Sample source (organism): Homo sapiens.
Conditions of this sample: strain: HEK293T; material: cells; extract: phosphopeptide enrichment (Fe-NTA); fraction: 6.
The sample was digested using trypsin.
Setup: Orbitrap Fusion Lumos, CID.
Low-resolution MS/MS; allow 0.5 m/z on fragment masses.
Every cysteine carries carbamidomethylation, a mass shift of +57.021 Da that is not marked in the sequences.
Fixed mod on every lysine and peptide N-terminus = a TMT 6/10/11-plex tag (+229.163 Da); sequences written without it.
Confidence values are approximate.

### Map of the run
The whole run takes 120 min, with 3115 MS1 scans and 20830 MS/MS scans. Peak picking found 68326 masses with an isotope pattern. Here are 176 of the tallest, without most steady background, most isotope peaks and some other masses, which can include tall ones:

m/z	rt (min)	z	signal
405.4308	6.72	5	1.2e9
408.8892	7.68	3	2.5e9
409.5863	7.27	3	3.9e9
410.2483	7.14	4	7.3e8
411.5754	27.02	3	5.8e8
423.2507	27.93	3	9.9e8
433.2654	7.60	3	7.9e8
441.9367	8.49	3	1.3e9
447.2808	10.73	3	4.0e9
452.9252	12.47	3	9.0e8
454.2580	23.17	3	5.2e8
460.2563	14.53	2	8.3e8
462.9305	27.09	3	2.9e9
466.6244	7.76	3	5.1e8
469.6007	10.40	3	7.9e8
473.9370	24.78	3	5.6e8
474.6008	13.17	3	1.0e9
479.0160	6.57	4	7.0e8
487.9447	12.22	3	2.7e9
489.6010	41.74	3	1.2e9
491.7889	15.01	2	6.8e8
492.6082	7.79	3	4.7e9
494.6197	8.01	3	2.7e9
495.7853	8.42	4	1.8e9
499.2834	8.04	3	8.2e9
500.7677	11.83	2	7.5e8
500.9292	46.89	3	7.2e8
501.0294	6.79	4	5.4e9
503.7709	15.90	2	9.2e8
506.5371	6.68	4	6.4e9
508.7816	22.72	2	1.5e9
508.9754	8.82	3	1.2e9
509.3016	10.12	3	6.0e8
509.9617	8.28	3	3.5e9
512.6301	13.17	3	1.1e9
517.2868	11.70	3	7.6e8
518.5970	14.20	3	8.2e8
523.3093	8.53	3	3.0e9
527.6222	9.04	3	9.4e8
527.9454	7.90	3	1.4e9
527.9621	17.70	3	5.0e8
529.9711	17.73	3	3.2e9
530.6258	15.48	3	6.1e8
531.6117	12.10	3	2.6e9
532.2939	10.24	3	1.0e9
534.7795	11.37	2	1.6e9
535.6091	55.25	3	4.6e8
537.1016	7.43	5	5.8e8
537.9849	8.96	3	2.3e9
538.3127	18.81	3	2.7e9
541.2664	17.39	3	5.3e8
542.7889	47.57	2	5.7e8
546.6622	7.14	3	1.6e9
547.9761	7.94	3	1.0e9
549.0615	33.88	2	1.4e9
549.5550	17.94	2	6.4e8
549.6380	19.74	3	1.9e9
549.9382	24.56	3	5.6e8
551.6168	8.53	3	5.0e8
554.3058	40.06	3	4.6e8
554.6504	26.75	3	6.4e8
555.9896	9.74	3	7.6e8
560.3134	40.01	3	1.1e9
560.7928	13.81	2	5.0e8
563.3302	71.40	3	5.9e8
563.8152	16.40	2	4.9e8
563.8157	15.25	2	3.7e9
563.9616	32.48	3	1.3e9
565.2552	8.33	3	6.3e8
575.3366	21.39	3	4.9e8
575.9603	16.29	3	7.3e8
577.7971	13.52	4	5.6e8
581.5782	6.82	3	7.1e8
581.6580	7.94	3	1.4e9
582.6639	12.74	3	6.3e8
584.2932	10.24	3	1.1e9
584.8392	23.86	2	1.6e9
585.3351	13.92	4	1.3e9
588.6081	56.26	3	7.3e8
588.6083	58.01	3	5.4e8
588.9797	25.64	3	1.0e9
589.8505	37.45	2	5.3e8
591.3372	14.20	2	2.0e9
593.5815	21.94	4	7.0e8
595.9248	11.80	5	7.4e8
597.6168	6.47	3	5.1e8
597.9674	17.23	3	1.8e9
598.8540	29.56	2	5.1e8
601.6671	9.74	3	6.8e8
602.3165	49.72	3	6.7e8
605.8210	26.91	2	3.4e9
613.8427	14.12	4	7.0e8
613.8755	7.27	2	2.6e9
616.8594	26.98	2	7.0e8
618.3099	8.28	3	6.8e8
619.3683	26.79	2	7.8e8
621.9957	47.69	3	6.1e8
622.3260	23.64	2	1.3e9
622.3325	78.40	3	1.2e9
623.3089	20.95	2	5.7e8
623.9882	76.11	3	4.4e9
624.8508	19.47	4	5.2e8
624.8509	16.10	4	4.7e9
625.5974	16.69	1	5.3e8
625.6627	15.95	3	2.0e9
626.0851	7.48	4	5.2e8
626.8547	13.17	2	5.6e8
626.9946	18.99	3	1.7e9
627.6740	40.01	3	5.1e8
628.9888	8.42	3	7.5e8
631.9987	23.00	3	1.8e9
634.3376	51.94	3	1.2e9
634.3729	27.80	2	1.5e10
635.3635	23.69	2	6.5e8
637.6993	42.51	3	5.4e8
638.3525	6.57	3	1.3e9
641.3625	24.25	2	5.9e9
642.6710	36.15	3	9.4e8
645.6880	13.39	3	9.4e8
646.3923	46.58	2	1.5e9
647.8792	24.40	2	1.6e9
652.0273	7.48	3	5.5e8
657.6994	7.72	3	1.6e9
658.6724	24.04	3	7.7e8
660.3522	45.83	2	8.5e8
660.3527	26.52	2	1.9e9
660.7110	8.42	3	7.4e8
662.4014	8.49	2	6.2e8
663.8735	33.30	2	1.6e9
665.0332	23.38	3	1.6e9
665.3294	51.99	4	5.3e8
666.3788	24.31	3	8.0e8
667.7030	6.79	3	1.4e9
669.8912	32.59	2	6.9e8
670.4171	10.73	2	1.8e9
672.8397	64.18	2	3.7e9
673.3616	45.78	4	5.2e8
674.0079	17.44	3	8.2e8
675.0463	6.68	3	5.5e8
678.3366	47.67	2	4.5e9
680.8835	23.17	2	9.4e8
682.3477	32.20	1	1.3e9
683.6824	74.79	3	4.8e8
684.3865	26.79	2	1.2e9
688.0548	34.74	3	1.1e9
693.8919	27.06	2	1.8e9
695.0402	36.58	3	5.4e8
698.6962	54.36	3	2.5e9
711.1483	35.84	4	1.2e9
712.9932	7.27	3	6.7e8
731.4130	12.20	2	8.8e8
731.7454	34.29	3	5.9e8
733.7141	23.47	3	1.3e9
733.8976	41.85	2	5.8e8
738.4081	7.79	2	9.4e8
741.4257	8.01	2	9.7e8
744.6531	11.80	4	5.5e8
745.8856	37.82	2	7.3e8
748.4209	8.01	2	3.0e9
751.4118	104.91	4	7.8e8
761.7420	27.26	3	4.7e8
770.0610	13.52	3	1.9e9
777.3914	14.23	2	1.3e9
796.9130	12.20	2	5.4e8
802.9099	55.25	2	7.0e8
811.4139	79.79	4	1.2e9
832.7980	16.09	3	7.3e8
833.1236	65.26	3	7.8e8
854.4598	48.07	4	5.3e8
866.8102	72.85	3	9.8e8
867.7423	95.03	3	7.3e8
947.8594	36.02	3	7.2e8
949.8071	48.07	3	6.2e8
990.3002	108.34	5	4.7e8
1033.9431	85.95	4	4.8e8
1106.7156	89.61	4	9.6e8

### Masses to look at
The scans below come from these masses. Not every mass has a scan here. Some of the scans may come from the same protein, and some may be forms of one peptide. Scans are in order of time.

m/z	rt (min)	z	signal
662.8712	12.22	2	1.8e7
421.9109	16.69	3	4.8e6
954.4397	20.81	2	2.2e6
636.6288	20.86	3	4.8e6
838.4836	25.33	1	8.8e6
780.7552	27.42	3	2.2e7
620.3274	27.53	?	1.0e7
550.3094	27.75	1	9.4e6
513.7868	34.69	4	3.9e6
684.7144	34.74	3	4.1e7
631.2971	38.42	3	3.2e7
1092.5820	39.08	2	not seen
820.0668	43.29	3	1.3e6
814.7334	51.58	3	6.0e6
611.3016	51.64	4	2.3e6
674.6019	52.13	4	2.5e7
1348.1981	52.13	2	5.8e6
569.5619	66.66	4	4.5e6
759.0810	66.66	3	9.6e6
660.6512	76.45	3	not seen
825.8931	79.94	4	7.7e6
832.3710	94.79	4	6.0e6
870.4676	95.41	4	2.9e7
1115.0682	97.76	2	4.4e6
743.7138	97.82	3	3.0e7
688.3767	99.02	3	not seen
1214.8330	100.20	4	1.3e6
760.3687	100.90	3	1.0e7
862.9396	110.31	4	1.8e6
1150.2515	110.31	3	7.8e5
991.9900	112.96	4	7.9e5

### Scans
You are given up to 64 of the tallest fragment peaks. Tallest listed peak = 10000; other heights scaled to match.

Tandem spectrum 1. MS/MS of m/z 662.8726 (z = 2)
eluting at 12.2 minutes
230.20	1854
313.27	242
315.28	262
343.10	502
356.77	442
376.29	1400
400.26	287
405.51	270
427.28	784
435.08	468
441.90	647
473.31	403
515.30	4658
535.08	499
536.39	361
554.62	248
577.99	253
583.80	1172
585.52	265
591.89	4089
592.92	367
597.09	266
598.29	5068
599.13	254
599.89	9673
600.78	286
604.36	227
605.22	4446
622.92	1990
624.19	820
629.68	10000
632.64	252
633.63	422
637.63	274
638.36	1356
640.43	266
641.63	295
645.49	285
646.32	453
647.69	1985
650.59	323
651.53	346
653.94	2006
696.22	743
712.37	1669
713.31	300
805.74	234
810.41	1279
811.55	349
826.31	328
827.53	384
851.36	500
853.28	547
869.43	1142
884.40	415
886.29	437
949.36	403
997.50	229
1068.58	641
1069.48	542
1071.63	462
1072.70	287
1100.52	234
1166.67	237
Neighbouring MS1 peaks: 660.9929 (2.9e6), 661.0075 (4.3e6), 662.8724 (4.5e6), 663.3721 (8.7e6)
Call: LGDT[+79.9663]PRK (0.75)
From: HMG box transcription factor BBX (BBX, Q8WY36), if the peptide is right
Explained peaks:
mz,ion
629.68,y3
598.29,b4-H3PO4
515.30,b3
653.94,parent-H2O^2+
712.37,y4-H3PO4
376.29,y1
810.41,y4
696.22,b4
343.10,b1
851.36,b6-H3PO4
884.40,y6-H3PO4
949.36,b6
827.53,y5-H3PO4
811.55,y4 isotope
713.31,y4-H3PO4 isotope
400.26,b2
315.28,a1
599.13,b4-H3PO4 isotope

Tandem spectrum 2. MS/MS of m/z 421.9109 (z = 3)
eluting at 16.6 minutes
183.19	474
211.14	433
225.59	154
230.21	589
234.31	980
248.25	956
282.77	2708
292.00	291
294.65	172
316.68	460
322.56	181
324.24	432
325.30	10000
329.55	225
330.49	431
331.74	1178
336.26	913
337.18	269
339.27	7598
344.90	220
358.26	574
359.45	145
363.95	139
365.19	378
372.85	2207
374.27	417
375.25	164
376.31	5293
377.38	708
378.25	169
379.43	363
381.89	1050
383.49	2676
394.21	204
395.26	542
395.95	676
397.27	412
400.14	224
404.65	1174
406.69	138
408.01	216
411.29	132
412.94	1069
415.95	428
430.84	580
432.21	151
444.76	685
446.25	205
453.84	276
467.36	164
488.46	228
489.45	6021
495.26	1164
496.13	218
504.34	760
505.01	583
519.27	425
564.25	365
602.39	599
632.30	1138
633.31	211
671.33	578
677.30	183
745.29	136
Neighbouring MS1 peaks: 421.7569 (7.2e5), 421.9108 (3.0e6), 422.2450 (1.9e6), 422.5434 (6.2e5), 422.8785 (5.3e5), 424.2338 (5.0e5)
Call: none found

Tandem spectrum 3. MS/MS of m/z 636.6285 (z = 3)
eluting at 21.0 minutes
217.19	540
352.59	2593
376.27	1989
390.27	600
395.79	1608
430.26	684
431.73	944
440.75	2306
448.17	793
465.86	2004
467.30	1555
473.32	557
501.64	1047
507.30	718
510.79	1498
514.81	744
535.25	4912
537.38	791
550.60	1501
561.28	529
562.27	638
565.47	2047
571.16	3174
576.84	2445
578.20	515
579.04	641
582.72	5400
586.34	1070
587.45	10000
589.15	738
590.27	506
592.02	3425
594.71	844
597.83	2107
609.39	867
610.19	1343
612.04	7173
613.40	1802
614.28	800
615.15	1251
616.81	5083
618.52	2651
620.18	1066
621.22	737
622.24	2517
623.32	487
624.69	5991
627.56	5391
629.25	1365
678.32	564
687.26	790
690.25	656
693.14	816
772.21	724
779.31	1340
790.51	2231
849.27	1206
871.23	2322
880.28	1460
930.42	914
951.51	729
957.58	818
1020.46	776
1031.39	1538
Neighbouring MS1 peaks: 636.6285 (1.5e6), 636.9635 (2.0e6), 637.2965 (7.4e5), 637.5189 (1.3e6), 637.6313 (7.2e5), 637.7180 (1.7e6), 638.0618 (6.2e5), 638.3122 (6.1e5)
Call: SAM[+15.9949]PFTAS[+79.9663]PASSTTAR (0.98)
From: PDZ and LIM domain protein 1 (PDLIM1, O00151)
Explained peaks:
mz,ion
535.25,y5 or b3
622.24,y6
790.51,y8
565.47,y11^2+
465.86,y10-H3PO4^2+
395.79,y8^2+
1031.39,y11-H3PO4
510.79,b8-H3PO4^2+
880.28,b6
779.31,b5
930.42,y10-H3PO4
594.71,b10-H3PO4^2+
957.58,y9
693.14,y7
448.17,y4
1020.46,b8-H3PO4
514.81,y10^2+
951.51,b7
507.30,a3
623.32,y6 isotope

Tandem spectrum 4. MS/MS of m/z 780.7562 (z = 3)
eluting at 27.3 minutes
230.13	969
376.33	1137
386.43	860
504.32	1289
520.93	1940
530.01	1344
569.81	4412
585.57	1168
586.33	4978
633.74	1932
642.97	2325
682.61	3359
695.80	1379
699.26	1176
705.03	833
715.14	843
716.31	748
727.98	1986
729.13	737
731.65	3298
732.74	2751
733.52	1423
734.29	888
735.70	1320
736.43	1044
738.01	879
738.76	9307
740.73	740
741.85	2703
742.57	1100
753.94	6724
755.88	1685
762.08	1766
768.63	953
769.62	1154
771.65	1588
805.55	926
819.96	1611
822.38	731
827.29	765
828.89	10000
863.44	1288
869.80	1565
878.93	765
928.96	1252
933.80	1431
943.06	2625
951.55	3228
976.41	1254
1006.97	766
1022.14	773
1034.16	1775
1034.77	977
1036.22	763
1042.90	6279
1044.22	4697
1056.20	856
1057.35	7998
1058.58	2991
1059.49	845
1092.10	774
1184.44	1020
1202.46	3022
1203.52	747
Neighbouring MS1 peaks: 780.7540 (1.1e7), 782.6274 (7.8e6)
Call: RMS[+79.9663]PKPELTEEQK (0.99)
From: Centrin-2 (CETN2, P41208)
Explained peaks:
mz,ion
828.89,y10^2+
586.33,b3-H3PO4
682.61,b7^2+
1202.46,y8
633.74,b7-H3PO4^2+
762.08,y4
819.96,y10-H2O^2+
869.80,b11-H3PO4^2+
933.80,b12-H3PO4^2+
504.32,y2
863.44,y5 or y11-H3PO4^2+
976.41,y6
928.96,y12-H3PO4^2+
376.33,y1
805.55,b10-H3PO4^2+
1203.52,y8 isotope
740.73,b9-H3PO4^2+

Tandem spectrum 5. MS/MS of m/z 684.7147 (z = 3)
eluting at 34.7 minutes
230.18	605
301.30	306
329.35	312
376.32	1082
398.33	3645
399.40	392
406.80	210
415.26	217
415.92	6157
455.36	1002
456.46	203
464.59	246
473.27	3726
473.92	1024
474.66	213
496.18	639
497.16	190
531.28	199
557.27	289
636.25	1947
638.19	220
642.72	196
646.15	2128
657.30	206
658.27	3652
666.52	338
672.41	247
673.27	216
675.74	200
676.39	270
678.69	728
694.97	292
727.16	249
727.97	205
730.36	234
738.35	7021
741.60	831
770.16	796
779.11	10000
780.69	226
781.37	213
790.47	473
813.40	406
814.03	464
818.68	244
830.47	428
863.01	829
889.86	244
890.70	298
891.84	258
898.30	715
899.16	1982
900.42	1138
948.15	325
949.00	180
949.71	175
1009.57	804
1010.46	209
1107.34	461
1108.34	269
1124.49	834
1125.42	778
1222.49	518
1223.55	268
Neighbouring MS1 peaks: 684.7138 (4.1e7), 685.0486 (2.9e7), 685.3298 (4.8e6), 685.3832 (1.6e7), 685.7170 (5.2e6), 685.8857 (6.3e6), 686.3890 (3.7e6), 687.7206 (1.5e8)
Call: VS[+79.9663]PAGGTLDDKPK (0.99)
From: HMG box transcription factor BBX (BBX, Q8WY36)
Explained peaks:
mz,ion
779.11,y11^2+
415.92,y3^2+
473.27,y2
398.33,b2-H3PO4
646.15,b4-H2O
636.25,a4
376.32,y1
455.36,y2-H2O
1124.49,b10-H3PO4
741.60,b11-H3PO4^2+
1009.57,b9-H3PO4
496.18,b2
1222.49,b10
1107.34,b9
399.40,b2-H3PO4 isotope
666.52,y8^2+
329.35,b1
301.30,a1
694.97,y9^2+
1108.34,b9 isotope
1223.55,b10 isotope
730.36,y10^2+
1010.46,b9-H3PO4 isotope
456.46,y2-H2O isotope
497.16,b2 isotope

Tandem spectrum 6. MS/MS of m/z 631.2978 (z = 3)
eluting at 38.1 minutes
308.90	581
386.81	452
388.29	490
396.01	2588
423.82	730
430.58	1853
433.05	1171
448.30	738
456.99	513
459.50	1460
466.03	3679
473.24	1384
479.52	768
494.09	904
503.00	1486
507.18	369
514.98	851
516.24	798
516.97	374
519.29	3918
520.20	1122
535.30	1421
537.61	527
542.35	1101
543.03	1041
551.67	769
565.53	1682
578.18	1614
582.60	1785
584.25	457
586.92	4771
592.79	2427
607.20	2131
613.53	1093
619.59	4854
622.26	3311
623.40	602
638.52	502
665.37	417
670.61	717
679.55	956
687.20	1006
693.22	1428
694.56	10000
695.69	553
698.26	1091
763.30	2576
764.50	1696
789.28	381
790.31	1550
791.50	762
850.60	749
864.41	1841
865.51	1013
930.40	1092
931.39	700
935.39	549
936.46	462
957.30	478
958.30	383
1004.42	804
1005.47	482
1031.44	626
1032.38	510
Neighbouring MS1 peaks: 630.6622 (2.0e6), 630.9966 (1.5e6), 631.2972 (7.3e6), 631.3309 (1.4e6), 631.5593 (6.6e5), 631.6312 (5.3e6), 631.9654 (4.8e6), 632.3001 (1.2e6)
Compared with scan 3, this peptide measures about 15.99 Da lighter. Shared peaks include that scan's y4, y6, y7, y8, y8^2+, y9, y10^2+ and y11^2+. Moved by the same mass: scan 3's b5 to 763.30, b6 to 864.41, b7 to 935.39.
Call: SAMPFTAS[+79.9663]PASSTTAR (0.98)
From: PDZ and LIM domain protein 1 (PDLIM1, O00151)
Explained peaks:
mz,ion
586.92,b10-H3PO4^2+
519.29,b3
466.03,y10-H3PO4^2+
622.26,y6
396.01,y8^2+
763.30,b5
864.41,b6
565.53,y11^2+
790.31,y8
503.00,b8-H3PO4^2+
693.22,y7
535.30,y5
520.20,b3 isotope
930.40,y10-H3PO4
865.51,b6 isotope
687.20,y13^2+
679.55,b11^2+
514.98,y10^2+
1004.42,b8-H3PO4
516.24,y11-H3PO4^2+
791.50,y8 isotope
448.30,y4
931.39,y10-H3PO4 isotope
1031.44,y11-H3PO4
623.40,y6 isotope
935.39,b7
1032.38,y11-H3PO4 isotope
388.29,b2
1005.47,b8-H3PO4 isotope
957.30,y9

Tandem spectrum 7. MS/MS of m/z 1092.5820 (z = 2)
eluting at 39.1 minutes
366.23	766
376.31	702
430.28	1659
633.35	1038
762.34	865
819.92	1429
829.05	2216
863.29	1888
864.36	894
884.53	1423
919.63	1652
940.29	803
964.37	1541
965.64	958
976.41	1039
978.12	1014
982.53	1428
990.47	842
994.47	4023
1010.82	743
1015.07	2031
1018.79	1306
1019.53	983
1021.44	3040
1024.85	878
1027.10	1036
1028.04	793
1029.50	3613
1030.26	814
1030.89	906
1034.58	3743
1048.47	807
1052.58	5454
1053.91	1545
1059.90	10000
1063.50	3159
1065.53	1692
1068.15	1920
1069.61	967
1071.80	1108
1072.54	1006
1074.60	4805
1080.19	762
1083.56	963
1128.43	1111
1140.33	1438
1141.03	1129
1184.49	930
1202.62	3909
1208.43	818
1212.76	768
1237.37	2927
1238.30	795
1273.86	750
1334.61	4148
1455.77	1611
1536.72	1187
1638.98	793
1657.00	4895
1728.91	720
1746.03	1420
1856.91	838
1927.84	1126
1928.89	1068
Against scan 4, the neutral mass is about 156.10 Da lighter. Shared peaks include scan 4's y1, y4, y6, y8 and y10^2+.
Call: MS[+79.9663]PKPELTEEQK (0.99)
From: Centrin-2 (CETN2, P41208)
Explained peaks:
mz,ion
1657.00,y10
1202.62,y8
829.05,y10^2+
863.29,y5
430.28,b2-H3PO4
964.37,b4-H2O
982.53,b4
884.53,b4-H3PO4
976.41,y6
633.35,y3
1083.56,parent-H2O^2+
965.64,b4-NH3
864.36,y5 isotope
762.34,y4
1208.43,b6
1638.98,y10-H2O
376.31,y1

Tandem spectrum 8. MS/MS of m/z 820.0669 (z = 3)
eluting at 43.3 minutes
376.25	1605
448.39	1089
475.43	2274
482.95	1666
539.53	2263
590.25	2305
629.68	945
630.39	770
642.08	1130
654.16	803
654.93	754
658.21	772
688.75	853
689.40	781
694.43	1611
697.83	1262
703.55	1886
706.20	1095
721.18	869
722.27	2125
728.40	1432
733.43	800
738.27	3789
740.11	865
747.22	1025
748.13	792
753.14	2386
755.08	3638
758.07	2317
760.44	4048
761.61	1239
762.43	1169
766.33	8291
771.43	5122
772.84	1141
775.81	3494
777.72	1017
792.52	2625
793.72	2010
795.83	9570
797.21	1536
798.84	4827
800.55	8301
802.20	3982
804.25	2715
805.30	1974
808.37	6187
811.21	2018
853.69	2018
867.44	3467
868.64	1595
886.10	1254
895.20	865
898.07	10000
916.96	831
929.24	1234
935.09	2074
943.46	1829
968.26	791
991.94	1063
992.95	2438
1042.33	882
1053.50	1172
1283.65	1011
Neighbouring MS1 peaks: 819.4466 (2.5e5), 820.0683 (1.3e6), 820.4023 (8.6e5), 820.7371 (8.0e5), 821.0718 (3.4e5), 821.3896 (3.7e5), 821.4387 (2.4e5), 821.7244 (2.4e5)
Call: M[+15.9949]FPHHS[+79.9663]ITESVNYDVK (0.95)
From: Nuclear pore complex protein Nup133 (NUP133, Q8WUM0)
Explained peaks:
mz,ion
867.44,y5
804.25,b12-H3PO4^2+
753.14,y4
590.25,y3
475.43,y2
539.53,b7-H3PO4^2+
935.09,b13^2+
853.69,b12^2+
703.55,b9^2+
943.46,b14-H3PO4^2+
482.95,b6-H3PO4^2+
376.25,y1
697.83,b10-H3PO4^2+
886.10,b13-H3PO4^2+
1053.50,y7
448.39,b5^2+
747.22,b11-H3PO4^2+ or b10^2+
1283.65,y9
1042.33,b15^2+
895.20,b5
654.16,b9-H3PO4^2+
733.43,y11-H3PO4^2+
968.26,y14^2+

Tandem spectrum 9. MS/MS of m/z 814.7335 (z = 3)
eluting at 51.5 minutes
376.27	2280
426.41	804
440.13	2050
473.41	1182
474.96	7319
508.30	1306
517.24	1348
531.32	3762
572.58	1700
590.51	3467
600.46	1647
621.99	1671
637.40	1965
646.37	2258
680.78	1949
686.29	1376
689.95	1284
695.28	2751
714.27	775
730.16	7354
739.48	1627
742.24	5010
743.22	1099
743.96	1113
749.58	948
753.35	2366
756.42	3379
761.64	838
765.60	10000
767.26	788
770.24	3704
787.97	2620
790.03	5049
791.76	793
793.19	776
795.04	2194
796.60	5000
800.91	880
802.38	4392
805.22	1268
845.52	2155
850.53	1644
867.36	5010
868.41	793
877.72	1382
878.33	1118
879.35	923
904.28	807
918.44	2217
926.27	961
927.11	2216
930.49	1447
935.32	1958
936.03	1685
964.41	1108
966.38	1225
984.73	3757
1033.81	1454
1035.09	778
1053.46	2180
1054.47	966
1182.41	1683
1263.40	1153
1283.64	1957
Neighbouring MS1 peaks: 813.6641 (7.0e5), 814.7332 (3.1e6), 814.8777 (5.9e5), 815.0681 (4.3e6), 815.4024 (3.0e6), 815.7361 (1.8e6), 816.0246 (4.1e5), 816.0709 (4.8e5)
Against scan 8, this peptide measures about 16.00 Da lighter. Recurring here: that scan's y1, y4, y5, y7 and y9. Moved by the same mass, divided by the ion's charge: scan 8's b5^2+ to 440.13, b9^2+ to 695.28, b12^2+ to 845.52, b13^2+ to 927.11.
Call: MFPHHS[+79.9663]ITESVNYDVK (0.95)
From: Nuclear pore complex protein Nup133 (NUP133, Q8WUM0)
Explained peaks:
mz,ion
474.96,b6-H3PO4^2+
742.24,b4
867.36,y5
796.60,b12-H3PO4^2+
531.32,b7-H3PO4^2+ or b12-H3PO4^3+
984.73,b14^2+ or b15-H3PO4^2+
695.28,b9^2+
753.35,y4
376.27,y1
646.37,b9-H3PO4^2+
927.11,b13^2+
1053.46,y7
845.52,b12^2+
440.13,b5^2+
935.32,b14-H3PO4^2+
1283.64,y9
1182.41,y8
739.48,b11-H3PO4^2+
1033.81,b15^2+
686.29,b9-H2O^2+
508.30,b2
966.38,y6
743.22,b4 isotope
1054.47,y7 isotope
868.41,y5 isotope
714.27,a4

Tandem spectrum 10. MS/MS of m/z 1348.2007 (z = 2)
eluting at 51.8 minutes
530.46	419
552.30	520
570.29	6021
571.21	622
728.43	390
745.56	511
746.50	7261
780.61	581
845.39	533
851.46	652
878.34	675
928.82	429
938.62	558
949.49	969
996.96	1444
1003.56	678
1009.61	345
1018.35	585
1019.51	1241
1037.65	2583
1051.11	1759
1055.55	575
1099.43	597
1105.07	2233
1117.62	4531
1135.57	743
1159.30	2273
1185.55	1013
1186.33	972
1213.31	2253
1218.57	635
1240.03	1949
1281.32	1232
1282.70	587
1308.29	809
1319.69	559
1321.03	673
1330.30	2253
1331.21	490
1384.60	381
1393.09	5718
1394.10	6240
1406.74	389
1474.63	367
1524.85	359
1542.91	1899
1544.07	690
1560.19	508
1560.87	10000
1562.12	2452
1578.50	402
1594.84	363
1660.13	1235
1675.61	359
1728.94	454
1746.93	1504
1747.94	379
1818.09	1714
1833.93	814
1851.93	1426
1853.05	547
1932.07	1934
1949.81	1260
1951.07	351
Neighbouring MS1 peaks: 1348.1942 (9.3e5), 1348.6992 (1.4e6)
Call: TVGT[+79.9663]PIASVPGSTNTGTVPGSEK (0.80); or T[+79.9663]VGTPIASVPGSTNTGTVPGSEK (0.15)
Positional isomers that this scan does not fully resolve.
From: 26S proteasome non-ATPase regulatory subunit 1 (PSMD1, Q99460)
Explained peaks (best match):
mz,ion
1560.87,y14
746.50,y5
570.29,b4-H3PO4
1117.62,b9-H2O
1037.65,b9-H3PO4
1105.07,y20^2+
1932.07,b18-H2O
1542.91,y14-H2O
1818.09,y17
1746.93,y16
1851.93,b18-H3PO4
1949.81,b18
1660.13,y15
949.49,b7
1833.93,b17-NH3
1135.57,b9
1544.07,y14-H2O isotope
1003.56,y8
878.34,b6
851.46,b7-H3PO4
1218.57,y10
571.21,b4-H3PO4 isotope
780.61,b6-H3PO4
1319.69,y11
938.62,b8-H3PO4
1853.05,b18-H3PO4 isotope
845.39,y6
1728.94,y16-H2O
728.43,y5-H2O
1406.74,y12
1747.94,y16 isotope
1594.84,b15-H3PO4

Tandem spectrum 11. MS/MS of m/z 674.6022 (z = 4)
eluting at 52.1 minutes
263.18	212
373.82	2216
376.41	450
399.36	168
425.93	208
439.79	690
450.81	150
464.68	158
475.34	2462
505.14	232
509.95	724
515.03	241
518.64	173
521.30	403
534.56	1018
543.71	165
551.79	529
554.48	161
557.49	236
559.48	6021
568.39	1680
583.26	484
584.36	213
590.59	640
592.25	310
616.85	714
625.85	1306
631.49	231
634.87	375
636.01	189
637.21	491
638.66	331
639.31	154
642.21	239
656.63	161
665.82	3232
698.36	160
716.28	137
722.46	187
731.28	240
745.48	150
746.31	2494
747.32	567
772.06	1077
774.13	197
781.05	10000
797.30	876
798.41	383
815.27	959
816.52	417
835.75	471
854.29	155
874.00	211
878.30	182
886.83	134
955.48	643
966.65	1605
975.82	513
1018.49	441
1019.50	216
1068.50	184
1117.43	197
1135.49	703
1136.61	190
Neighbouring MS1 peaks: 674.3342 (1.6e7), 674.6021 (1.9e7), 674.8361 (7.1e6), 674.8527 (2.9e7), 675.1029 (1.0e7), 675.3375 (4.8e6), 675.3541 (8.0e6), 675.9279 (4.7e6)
Call: TVGT[+79.9663]PIASVPGSTNTGTVPGSEK (0.75); or T[+79.9663]VGTPIASVPGSTNTGTVPGSEK (0.10)
Positional isomers that this scan does not fully resolve.
From: 26S proteasome non-ATPase regulatory subunit 1 (PSMD1, Q99460)
Explained peaks (best match):
mz,ion
781.05,y14^2+
746.31,y5
475.34,b7^2+
373.82,y5^2+
772.06,y14-H2O^2+
1135.49,b9
376.41,y1
1018.49,b8-H2O
592.25,y3
505.14,y2
1019.50,b8-H2O isotope
874.00,y16^2+
1136.61,b9 isotope

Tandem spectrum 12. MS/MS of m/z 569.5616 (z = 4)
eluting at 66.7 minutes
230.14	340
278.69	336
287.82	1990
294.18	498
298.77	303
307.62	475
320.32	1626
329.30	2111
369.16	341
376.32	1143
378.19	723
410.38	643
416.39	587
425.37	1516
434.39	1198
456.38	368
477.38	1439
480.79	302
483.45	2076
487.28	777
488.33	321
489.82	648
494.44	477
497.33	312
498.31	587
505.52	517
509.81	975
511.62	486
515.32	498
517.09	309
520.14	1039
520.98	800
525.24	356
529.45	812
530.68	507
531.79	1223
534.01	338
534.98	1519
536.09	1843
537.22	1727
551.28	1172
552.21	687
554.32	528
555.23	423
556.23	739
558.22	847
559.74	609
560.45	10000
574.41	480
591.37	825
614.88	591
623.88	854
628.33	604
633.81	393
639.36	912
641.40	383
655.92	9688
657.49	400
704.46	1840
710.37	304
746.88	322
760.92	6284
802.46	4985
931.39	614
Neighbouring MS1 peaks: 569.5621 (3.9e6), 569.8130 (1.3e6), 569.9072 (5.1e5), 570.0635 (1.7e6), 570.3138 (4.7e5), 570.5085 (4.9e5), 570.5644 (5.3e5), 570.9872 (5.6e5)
Call: VVSISSEHLEPIT[+79.9663]PTK (0.99)
From: Transcription elongation factor SPT5 (SUPT5H, O00267)
Explained peaks:
mz,ion
655.92,b10^2+
760.92,b12^2+
802.46,b6 or b13-H3PO4^2+
329.30,b1
483.45,y6^2+
287.82,y3^2+
704.46,b11^2+
534.98,b8^2+
477.38,y2
434.39,y6-H3PO4^2+
376.32,y1
623.88,y9-H3PO4^2+
591.37,b9^2+
410.38,b2-H2O
628.33,b4
515.32,b3
574.41,y3
657.49,y4-H3PO4
497.33,b3-H2O

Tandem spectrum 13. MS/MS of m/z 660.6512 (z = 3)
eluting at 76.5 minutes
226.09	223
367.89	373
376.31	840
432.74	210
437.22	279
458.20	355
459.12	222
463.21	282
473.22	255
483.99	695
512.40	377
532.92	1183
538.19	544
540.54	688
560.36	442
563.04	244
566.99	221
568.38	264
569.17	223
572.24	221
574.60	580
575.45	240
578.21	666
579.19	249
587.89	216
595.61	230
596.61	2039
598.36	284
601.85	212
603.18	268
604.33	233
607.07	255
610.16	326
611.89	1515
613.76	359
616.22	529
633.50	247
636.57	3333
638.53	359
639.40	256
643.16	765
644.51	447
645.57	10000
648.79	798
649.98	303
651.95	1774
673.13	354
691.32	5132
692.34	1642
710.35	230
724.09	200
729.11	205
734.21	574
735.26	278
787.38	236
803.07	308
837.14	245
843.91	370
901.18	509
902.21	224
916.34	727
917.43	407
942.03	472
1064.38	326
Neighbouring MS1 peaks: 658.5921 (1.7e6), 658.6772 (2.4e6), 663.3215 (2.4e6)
Call: FNSLPQYS[+79.9663]PVTFDR (0.98)
From: HMG box transcription factor BBX (BBX, Q8WY36)
Explained peaks:
mz,ion
645.57,y10^2+
691.32,b4
596.61,y9^2+
692.34,b4 isotope
532.92,y8^2+
916.34,b6
578.21,b3
734.21,y6
538.19,y4
901.18,y7
917.43,b6 isotope
1064.38,y8
463.21,a2
437.22,y3
735.26,y6 isotope
579.19,b3 isotope
902.21,y7 isotope

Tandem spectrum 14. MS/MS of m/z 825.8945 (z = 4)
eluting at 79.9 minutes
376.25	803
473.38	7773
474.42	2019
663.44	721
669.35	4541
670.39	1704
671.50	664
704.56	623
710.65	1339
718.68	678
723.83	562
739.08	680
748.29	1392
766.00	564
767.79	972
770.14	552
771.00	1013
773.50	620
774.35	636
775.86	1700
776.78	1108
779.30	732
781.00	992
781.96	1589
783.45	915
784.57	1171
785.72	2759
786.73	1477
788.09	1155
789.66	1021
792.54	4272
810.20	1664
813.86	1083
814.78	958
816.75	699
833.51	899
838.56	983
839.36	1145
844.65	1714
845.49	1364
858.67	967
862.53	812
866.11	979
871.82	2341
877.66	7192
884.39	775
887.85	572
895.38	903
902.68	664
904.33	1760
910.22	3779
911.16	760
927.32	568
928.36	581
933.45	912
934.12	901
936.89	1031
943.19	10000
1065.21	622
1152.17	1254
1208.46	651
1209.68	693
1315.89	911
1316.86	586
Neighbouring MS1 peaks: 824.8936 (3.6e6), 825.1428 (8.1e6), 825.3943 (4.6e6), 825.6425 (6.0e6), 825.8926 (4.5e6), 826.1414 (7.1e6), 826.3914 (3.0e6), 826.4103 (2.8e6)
Call: not identified

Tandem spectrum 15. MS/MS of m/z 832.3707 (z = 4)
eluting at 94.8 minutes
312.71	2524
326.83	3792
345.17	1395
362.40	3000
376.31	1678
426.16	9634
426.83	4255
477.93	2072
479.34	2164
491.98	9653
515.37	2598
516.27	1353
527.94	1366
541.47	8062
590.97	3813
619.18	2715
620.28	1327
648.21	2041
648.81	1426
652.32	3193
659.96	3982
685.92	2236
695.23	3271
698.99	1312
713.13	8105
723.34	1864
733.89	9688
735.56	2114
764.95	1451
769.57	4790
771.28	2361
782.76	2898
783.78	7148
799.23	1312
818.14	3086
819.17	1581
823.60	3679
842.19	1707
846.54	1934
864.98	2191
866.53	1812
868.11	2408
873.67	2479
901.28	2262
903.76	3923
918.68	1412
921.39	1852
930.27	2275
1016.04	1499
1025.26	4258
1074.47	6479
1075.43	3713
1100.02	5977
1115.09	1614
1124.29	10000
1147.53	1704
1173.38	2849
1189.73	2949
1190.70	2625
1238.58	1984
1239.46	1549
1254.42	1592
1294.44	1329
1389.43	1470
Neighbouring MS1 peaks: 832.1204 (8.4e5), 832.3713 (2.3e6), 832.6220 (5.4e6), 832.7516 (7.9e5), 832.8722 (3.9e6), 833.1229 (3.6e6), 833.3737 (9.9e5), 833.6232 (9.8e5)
Call: DLGHAQMVVDELFSSHSDLDS[+79.9663]DSELDR (0.70); or DLGHAQMVVDELFSSHSDLDSDS[+79.9663]ELDR (0.25)
Positional isomers that this scan does not fully resolve.
From: Nuclear pore complex protein Nup133 (NUP133, Q8WUM0)
Explained peaks (best match):
mz,ion
1124.29,y20-H3PO4^2+
491.98,b7^2+
426.16,b6^2+
713.13,b11^2+
541.47,b8^2+
769.57,b12^2+
903.76,b22^3+
590.97,b9^2+
326.83,b4^2+
695.23,b17^3+
652.32,b4
362.40,b5^2+
1189.73,y21-H3PO4^2+
1173.38,y20^2+
619.18,y5
515.37,b3
771.28,b19^3+
930.27,b15^2+
901.28,y7
685.92,y12-H3PO4^2+
1238.58,y21^2+
846.54,y15-H3PO4^2+
723.34,b5
345.17,b1
620.28,y5 isotope

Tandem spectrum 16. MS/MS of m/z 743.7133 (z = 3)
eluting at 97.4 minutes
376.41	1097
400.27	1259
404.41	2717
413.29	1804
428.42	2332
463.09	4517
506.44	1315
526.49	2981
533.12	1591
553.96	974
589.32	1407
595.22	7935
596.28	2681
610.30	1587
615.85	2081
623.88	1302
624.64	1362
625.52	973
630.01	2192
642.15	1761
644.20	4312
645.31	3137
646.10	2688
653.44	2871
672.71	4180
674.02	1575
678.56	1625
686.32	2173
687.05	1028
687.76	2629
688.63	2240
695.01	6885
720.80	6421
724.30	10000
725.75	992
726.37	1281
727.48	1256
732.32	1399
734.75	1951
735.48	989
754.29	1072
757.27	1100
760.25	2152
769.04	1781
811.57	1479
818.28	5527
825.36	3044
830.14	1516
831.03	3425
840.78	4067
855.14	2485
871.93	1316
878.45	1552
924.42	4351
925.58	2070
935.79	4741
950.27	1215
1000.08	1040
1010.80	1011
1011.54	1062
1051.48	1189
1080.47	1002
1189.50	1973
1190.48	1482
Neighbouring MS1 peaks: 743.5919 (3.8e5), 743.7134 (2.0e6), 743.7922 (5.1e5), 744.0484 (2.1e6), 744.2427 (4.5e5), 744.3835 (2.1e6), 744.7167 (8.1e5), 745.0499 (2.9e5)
Call: GLPLGSAVSS[+79.9663]PVLFS[+79.9663]PVGR (0.98)
From: Nuclear pore complex protein Nup133 (NUP133, Q8WUM0)
Explained peaks:
mz,ion
595.22,y5
818.28,b14^2+
924.42,b8
644.20,y6-H3PO4
825.36,b7
526.49,y9^2+
653.44,y11^2+
596.28,y5 isotope
687.76,b12^2+
855.14,y7
925.58,b8 isotope
769.04,b14-H3PO4^2+
610.30,b4
589.32,b11-H3PO4^2+
506.44,b9^2+
400.27,b2
950.27,b16^2+ or b17-H3PO4^2+
1051.48,y9
757.27,y7-H3PO4
754.29,b6
1011.54,b9
1080.47,b10-H3PO4
735.48,b13-H2O^2+

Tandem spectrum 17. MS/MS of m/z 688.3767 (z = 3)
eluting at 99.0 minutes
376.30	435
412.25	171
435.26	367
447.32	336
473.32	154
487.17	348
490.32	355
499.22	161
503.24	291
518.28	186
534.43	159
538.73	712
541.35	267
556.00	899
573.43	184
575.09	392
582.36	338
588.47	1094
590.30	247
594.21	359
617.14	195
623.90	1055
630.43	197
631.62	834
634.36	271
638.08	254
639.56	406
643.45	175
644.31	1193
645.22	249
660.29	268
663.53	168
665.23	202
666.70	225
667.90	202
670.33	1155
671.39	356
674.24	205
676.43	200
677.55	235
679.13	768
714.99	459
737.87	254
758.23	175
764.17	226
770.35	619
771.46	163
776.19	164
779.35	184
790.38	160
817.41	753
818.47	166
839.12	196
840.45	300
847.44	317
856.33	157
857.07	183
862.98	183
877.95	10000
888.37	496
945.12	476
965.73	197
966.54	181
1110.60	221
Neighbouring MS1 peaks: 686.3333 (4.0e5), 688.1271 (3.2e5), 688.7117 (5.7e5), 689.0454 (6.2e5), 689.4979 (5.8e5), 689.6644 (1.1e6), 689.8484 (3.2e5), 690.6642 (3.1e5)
Call: FLSESVLAVAGDEEVIR (0.90)
From: p21-activated protein kinase-interacting protein 1 (PAK1IP1, Q9NWT1)
Explained peaks:
mz,ion
670.33,y13-H2O^2+
588.47,b9^2+
623.90,b10^2+
817.41,y7
945.12,b16^2+
490.32,b2
818.47,y7 isotope

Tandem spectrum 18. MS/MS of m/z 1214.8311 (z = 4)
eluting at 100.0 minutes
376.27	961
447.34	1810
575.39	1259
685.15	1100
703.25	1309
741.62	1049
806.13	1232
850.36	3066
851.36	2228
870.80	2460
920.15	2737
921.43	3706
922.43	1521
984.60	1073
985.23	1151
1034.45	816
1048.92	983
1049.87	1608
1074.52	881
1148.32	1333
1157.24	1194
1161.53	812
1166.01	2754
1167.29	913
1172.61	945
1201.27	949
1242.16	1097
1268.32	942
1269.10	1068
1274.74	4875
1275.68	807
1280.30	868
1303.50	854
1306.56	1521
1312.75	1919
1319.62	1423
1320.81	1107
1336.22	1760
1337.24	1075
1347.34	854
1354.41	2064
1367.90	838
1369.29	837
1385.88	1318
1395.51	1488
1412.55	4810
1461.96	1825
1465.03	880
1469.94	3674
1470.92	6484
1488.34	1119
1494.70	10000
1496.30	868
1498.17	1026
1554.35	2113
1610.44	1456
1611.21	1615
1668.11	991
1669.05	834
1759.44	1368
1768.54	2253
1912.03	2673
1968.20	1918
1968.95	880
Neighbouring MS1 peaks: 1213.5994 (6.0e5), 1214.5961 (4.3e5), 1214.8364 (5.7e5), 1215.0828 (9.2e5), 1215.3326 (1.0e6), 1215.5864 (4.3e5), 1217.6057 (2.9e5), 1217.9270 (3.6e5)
Call: unknown

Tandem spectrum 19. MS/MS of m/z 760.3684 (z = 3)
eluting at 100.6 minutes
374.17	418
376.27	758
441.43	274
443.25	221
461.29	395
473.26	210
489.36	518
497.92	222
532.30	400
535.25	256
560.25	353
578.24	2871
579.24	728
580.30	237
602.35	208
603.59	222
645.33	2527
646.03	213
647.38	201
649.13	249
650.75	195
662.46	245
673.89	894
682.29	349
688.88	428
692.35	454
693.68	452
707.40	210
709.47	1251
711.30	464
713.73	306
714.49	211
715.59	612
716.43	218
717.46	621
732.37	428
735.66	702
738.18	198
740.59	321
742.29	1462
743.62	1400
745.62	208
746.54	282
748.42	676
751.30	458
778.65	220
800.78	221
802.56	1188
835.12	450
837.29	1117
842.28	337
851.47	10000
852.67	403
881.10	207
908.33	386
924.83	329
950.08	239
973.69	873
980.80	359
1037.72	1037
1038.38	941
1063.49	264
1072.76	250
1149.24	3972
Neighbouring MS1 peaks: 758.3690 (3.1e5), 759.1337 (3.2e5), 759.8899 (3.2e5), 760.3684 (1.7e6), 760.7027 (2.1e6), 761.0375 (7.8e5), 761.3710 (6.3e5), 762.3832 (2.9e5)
Call: TTHLAGALS[+79.9663]PGEAWPFESV (0.99)
From: Coiled-coil domain-containing protein 9 (CCDC9, Q9Y3X0)
Explained peaks:
mz,ion
851.47,b14^2+
578.24,y5
709.47,b13-H3PO4^2+
802.56,b14-H3PO4^2+
1037.72,b17^2+
673.89,b12-H3PO4^2+
973.69,b16^2+
579.24,y5 isotope
532.30,b9-H3PO4^2+
682.29,b4

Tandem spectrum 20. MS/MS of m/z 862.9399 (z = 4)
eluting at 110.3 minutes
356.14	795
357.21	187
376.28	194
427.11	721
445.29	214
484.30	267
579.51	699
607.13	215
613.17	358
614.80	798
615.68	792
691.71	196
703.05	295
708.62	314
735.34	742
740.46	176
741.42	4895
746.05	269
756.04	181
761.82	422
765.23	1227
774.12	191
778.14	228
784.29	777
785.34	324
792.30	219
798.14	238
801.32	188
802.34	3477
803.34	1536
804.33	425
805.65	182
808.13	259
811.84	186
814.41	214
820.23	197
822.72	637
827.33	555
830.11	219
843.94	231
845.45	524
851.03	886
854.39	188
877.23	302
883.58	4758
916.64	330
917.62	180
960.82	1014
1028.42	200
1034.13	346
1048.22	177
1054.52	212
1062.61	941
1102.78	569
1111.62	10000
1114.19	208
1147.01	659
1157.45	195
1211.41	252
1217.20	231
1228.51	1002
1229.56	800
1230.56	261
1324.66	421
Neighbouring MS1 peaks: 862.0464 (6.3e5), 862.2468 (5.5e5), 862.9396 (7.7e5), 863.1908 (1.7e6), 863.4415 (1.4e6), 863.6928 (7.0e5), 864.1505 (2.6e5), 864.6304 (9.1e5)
Call: WAESVPEEAPGFS[+79.9663]NTSLIILHQLEDK (0.50); or WAESVPEEAPGFSNTS[+79.9663]LIILHQLEDK (0.30); or WAESVPEEAPGFSNT[+79.9663]SLIILHQLEDK (0.15)
Positional isomers that this scan does not fully resolve.
From: Nuclear pore complex protein Nup133 (NUP133, Q8WUM0)
Explained peaks (best match):
mz,ion
1111.62,y7
741.42,y17^3+
883.58,y22-H3PO4^3+ or y21^3+
802.34,b5
803.34,b5 isotope
765.23,b12^2+ or y18^3+
960.82,y14^2+
1228.51,b9
1062.61,y16^2+
851.03,y20^3+
1229.56,b9 isotope
784.29,b5-H2O
1034.13,y15^2+
785.34,b5-H2O isotope
1028.42,b7

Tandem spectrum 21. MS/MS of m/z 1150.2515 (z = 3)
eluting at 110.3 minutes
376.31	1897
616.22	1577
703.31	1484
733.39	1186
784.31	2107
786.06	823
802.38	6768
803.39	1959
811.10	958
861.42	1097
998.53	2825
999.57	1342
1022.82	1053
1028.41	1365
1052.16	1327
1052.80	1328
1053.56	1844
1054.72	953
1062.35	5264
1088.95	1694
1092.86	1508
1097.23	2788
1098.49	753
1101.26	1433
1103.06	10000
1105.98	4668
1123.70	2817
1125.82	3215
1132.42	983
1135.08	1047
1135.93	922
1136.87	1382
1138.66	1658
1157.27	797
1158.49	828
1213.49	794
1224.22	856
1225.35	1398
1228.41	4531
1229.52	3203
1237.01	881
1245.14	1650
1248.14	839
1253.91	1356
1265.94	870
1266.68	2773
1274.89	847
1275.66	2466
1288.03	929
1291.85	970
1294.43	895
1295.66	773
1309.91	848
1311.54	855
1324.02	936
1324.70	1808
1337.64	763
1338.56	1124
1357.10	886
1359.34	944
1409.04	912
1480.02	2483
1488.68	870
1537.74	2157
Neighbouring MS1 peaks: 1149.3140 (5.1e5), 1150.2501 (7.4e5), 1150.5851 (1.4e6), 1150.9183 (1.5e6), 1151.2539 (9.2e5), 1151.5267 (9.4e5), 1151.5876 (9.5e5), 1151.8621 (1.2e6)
Call: WAESVPEEAPGFSNT[+79.9663]SLIILHQLEDK (0.40); or WAESVPEEAPGFSNTS[+79.9663]LIILHQLEDK (0.35); or WAESVPEEAPGFS[+79.9663]NTSLIILHQLEDK (0.25)
Positional isomers that this scan does not fully resolve.
From: Nuclear pore complex protein Nup133 (NUP133, Q8WUM0)
Explained peaks (best match):
mz,ion
802.38,b5
1062.35,y16^2+
1228.41,b9
1229.52,b9 isotope
998.53,y6
1480.02,b24^2+
1275.66,y20^2+
784.31,b5-H2O
803.39,b5 isotope
376.31,y1
616.22,b3
703.31,b4
1028.41,b7
999.57,y6 isotope
733.39,y4
861.42,y5
811.10,y12-H3PO4^2+
1324.02,y21^2+
1309.91,b22-H3PO4^2+
1157.27,b8
1337.64,y9

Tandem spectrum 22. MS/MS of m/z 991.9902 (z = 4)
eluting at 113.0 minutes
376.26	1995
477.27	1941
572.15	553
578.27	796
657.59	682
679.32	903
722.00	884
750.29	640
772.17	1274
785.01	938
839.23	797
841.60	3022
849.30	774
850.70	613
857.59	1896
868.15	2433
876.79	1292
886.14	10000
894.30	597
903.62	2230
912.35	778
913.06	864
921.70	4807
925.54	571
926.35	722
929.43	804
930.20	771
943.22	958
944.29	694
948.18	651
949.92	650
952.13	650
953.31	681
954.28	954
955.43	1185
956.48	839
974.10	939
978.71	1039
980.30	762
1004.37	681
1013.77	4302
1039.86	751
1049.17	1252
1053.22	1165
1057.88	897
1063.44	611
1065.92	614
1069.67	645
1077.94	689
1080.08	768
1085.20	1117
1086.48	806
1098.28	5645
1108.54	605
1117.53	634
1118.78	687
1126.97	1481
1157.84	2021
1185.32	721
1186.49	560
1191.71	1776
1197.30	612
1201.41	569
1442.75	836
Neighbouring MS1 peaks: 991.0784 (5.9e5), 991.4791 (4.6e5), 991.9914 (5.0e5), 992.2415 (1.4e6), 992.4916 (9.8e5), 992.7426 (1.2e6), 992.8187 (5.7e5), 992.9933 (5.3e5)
Call: ENVSILAEDLEGS[+79.9663]LASSVAGPNSESMIFETTTK (0.40); or ENVSILAEDLEGSLASSVAGPNSES[+79.9663]MIFETTTK (0.20); or ENVSILAEDLEGSLASSVAGPNS[+79.9663]ESMIFETTTK (0.20); or ENVSILAEDLEGSLASS[+79.9663]VAGPNSESMIFETTTK (0.05)
Positional isomers that this scan does not fully resolve.
From: Nuclear pore complex protein Nup133 (NUP133, Q8WUM0)
Explained peaks (best match):
mz,ion
886.14,y14^2+
1098.28,b19^2+
921.70,y15^2+
841.60,b14-H3PO4^2+
376.26,y1
477.27,y2
857.59,y13^2+
1126.97,b20^2+
1049.17,b19-H3PO4^2+ or y18-H2O^2+
955.43,y6
785.01,b13-H3PO4^2+
679.32,y4
1057.88,y18^2+
722.00,b11^2+
1442.75,b11
578.27,y3
1117.53,b20-H2O^2+
572.15,b3

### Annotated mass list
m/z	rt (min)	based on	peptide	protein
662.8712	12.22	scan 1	LGDT[+79.9663]PRK (uncertain)	BBX, if the peptide is right
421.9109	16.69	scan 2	unlabelled	-
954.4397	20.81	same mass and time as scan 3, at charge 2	SAM[+15.9949]PFTAS[+79.9663]PASSTTAR	PDLIM1
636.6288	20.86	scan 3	SAM[+15.9949]PFTAS[+79.9663]PASSTTAR	PDLIM1
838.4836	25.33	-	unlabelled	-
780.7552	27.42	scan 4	RMS[+79.9663]PKPELTEEQK	CETN2
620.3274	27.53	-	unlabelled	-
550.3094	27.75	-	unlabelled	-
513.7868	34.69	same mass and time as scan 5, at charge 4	VS[+79.9663]PAGGTLDDKPK	BBX
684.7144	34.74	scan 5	VS[+79.9663]PAGGTLDDKPK	BBX
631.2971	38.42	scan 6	SAMPFTAS[+79.9663]PASSTTAR	PDLIM1
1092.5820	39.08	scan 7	MS[+79.9663]PKPELTEEQK	CETN2
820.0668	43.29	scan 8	M[+15.9949]FPHHS[+79.9663]ITESVNYDVK	NUP133
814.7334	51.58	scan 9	MFPHHS[+79.9663]ITESVNYDVK	NUP133
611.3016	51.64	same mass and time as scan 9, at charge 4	MFPHHS[+79.9663]ITESVNYDVK	NUP133
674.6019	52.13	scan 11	TVGT[+79.9663]PIASVPGSTNTGTVPGSEK (site uncertain)	PSMD1
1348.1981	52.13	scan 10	TVGT[+79.9663]PIASVPGSTNTGTVPGSEK (site uncertain)	PSMD1
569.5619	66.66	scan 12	VVSISSEHLEPIT[+79.9663]PTK	SUPT5H
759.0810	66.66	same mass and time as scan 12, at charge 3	VVSISSEHLEPIT[+79.9663]PTK	SUPT5H
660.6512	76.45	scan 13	FNSLPQYS[+79.9663]PVTFDR	BBX
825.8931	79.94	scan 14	unlabelled	-
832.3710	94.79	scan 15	DLGHAQMVVDELFSSHSDLDS[+79.9663]DSELDR (site uncertain)	NUP133
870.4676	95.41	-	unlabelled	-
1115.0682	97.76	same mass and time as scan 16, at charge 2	GLPLGSAVSS[+79.9663]PVLFS[+79.9663]PVGR	NUP133
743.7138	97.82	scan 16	GLPLGSAVSS[+79.9663]PVLFS[+79.9663]PVGR	NUP133
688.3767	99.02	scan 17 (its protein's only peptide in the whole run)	FLSESVLAVAGDEEVIR	PAK1IP1 (rests on one peptide)
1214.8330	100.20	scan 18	unlabelled	-
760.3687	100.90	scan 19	TTHLAGALS[+79.9663]PGEAWPFESV	CCDC9
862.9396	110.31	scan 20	WAESVPEEAPGFS[+79.9663]NTSLIILHQLEDK (site uncertain)	NUP133
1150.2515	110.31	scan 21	WAESVPEEAPGFSNT[+79.9663]SLIILHQLEDK (site uncertain)	NUP133
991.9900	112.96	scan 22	ENVSILAEDLEGS[+79.9663]LASSVAGPNSESMIFETTTK (site uncertain)	NUP133

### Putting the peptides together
- Scans 4 and 7: 2 peptides of Centrin-2 (CETN2, P41208). These scans cover residues 18-30 of its 172 residues.
- Scans 5 and 13: 2 peptides of HMG box transcription factor BBX (BBX, Q8WY36). These scans cover residues 697-710 and 843-855 of its 941 residues. Scan 1 may belong here too.
- Scans 8, 9, 15, 16, 20, 21 and 22: 5 peptides of Nuclear pore complex protein Nup133 (NUP133, Q8WUM0). These scans cover residues 36-54, 67-82, 477-509, 533-559 and 579-604 of its 1156 residues.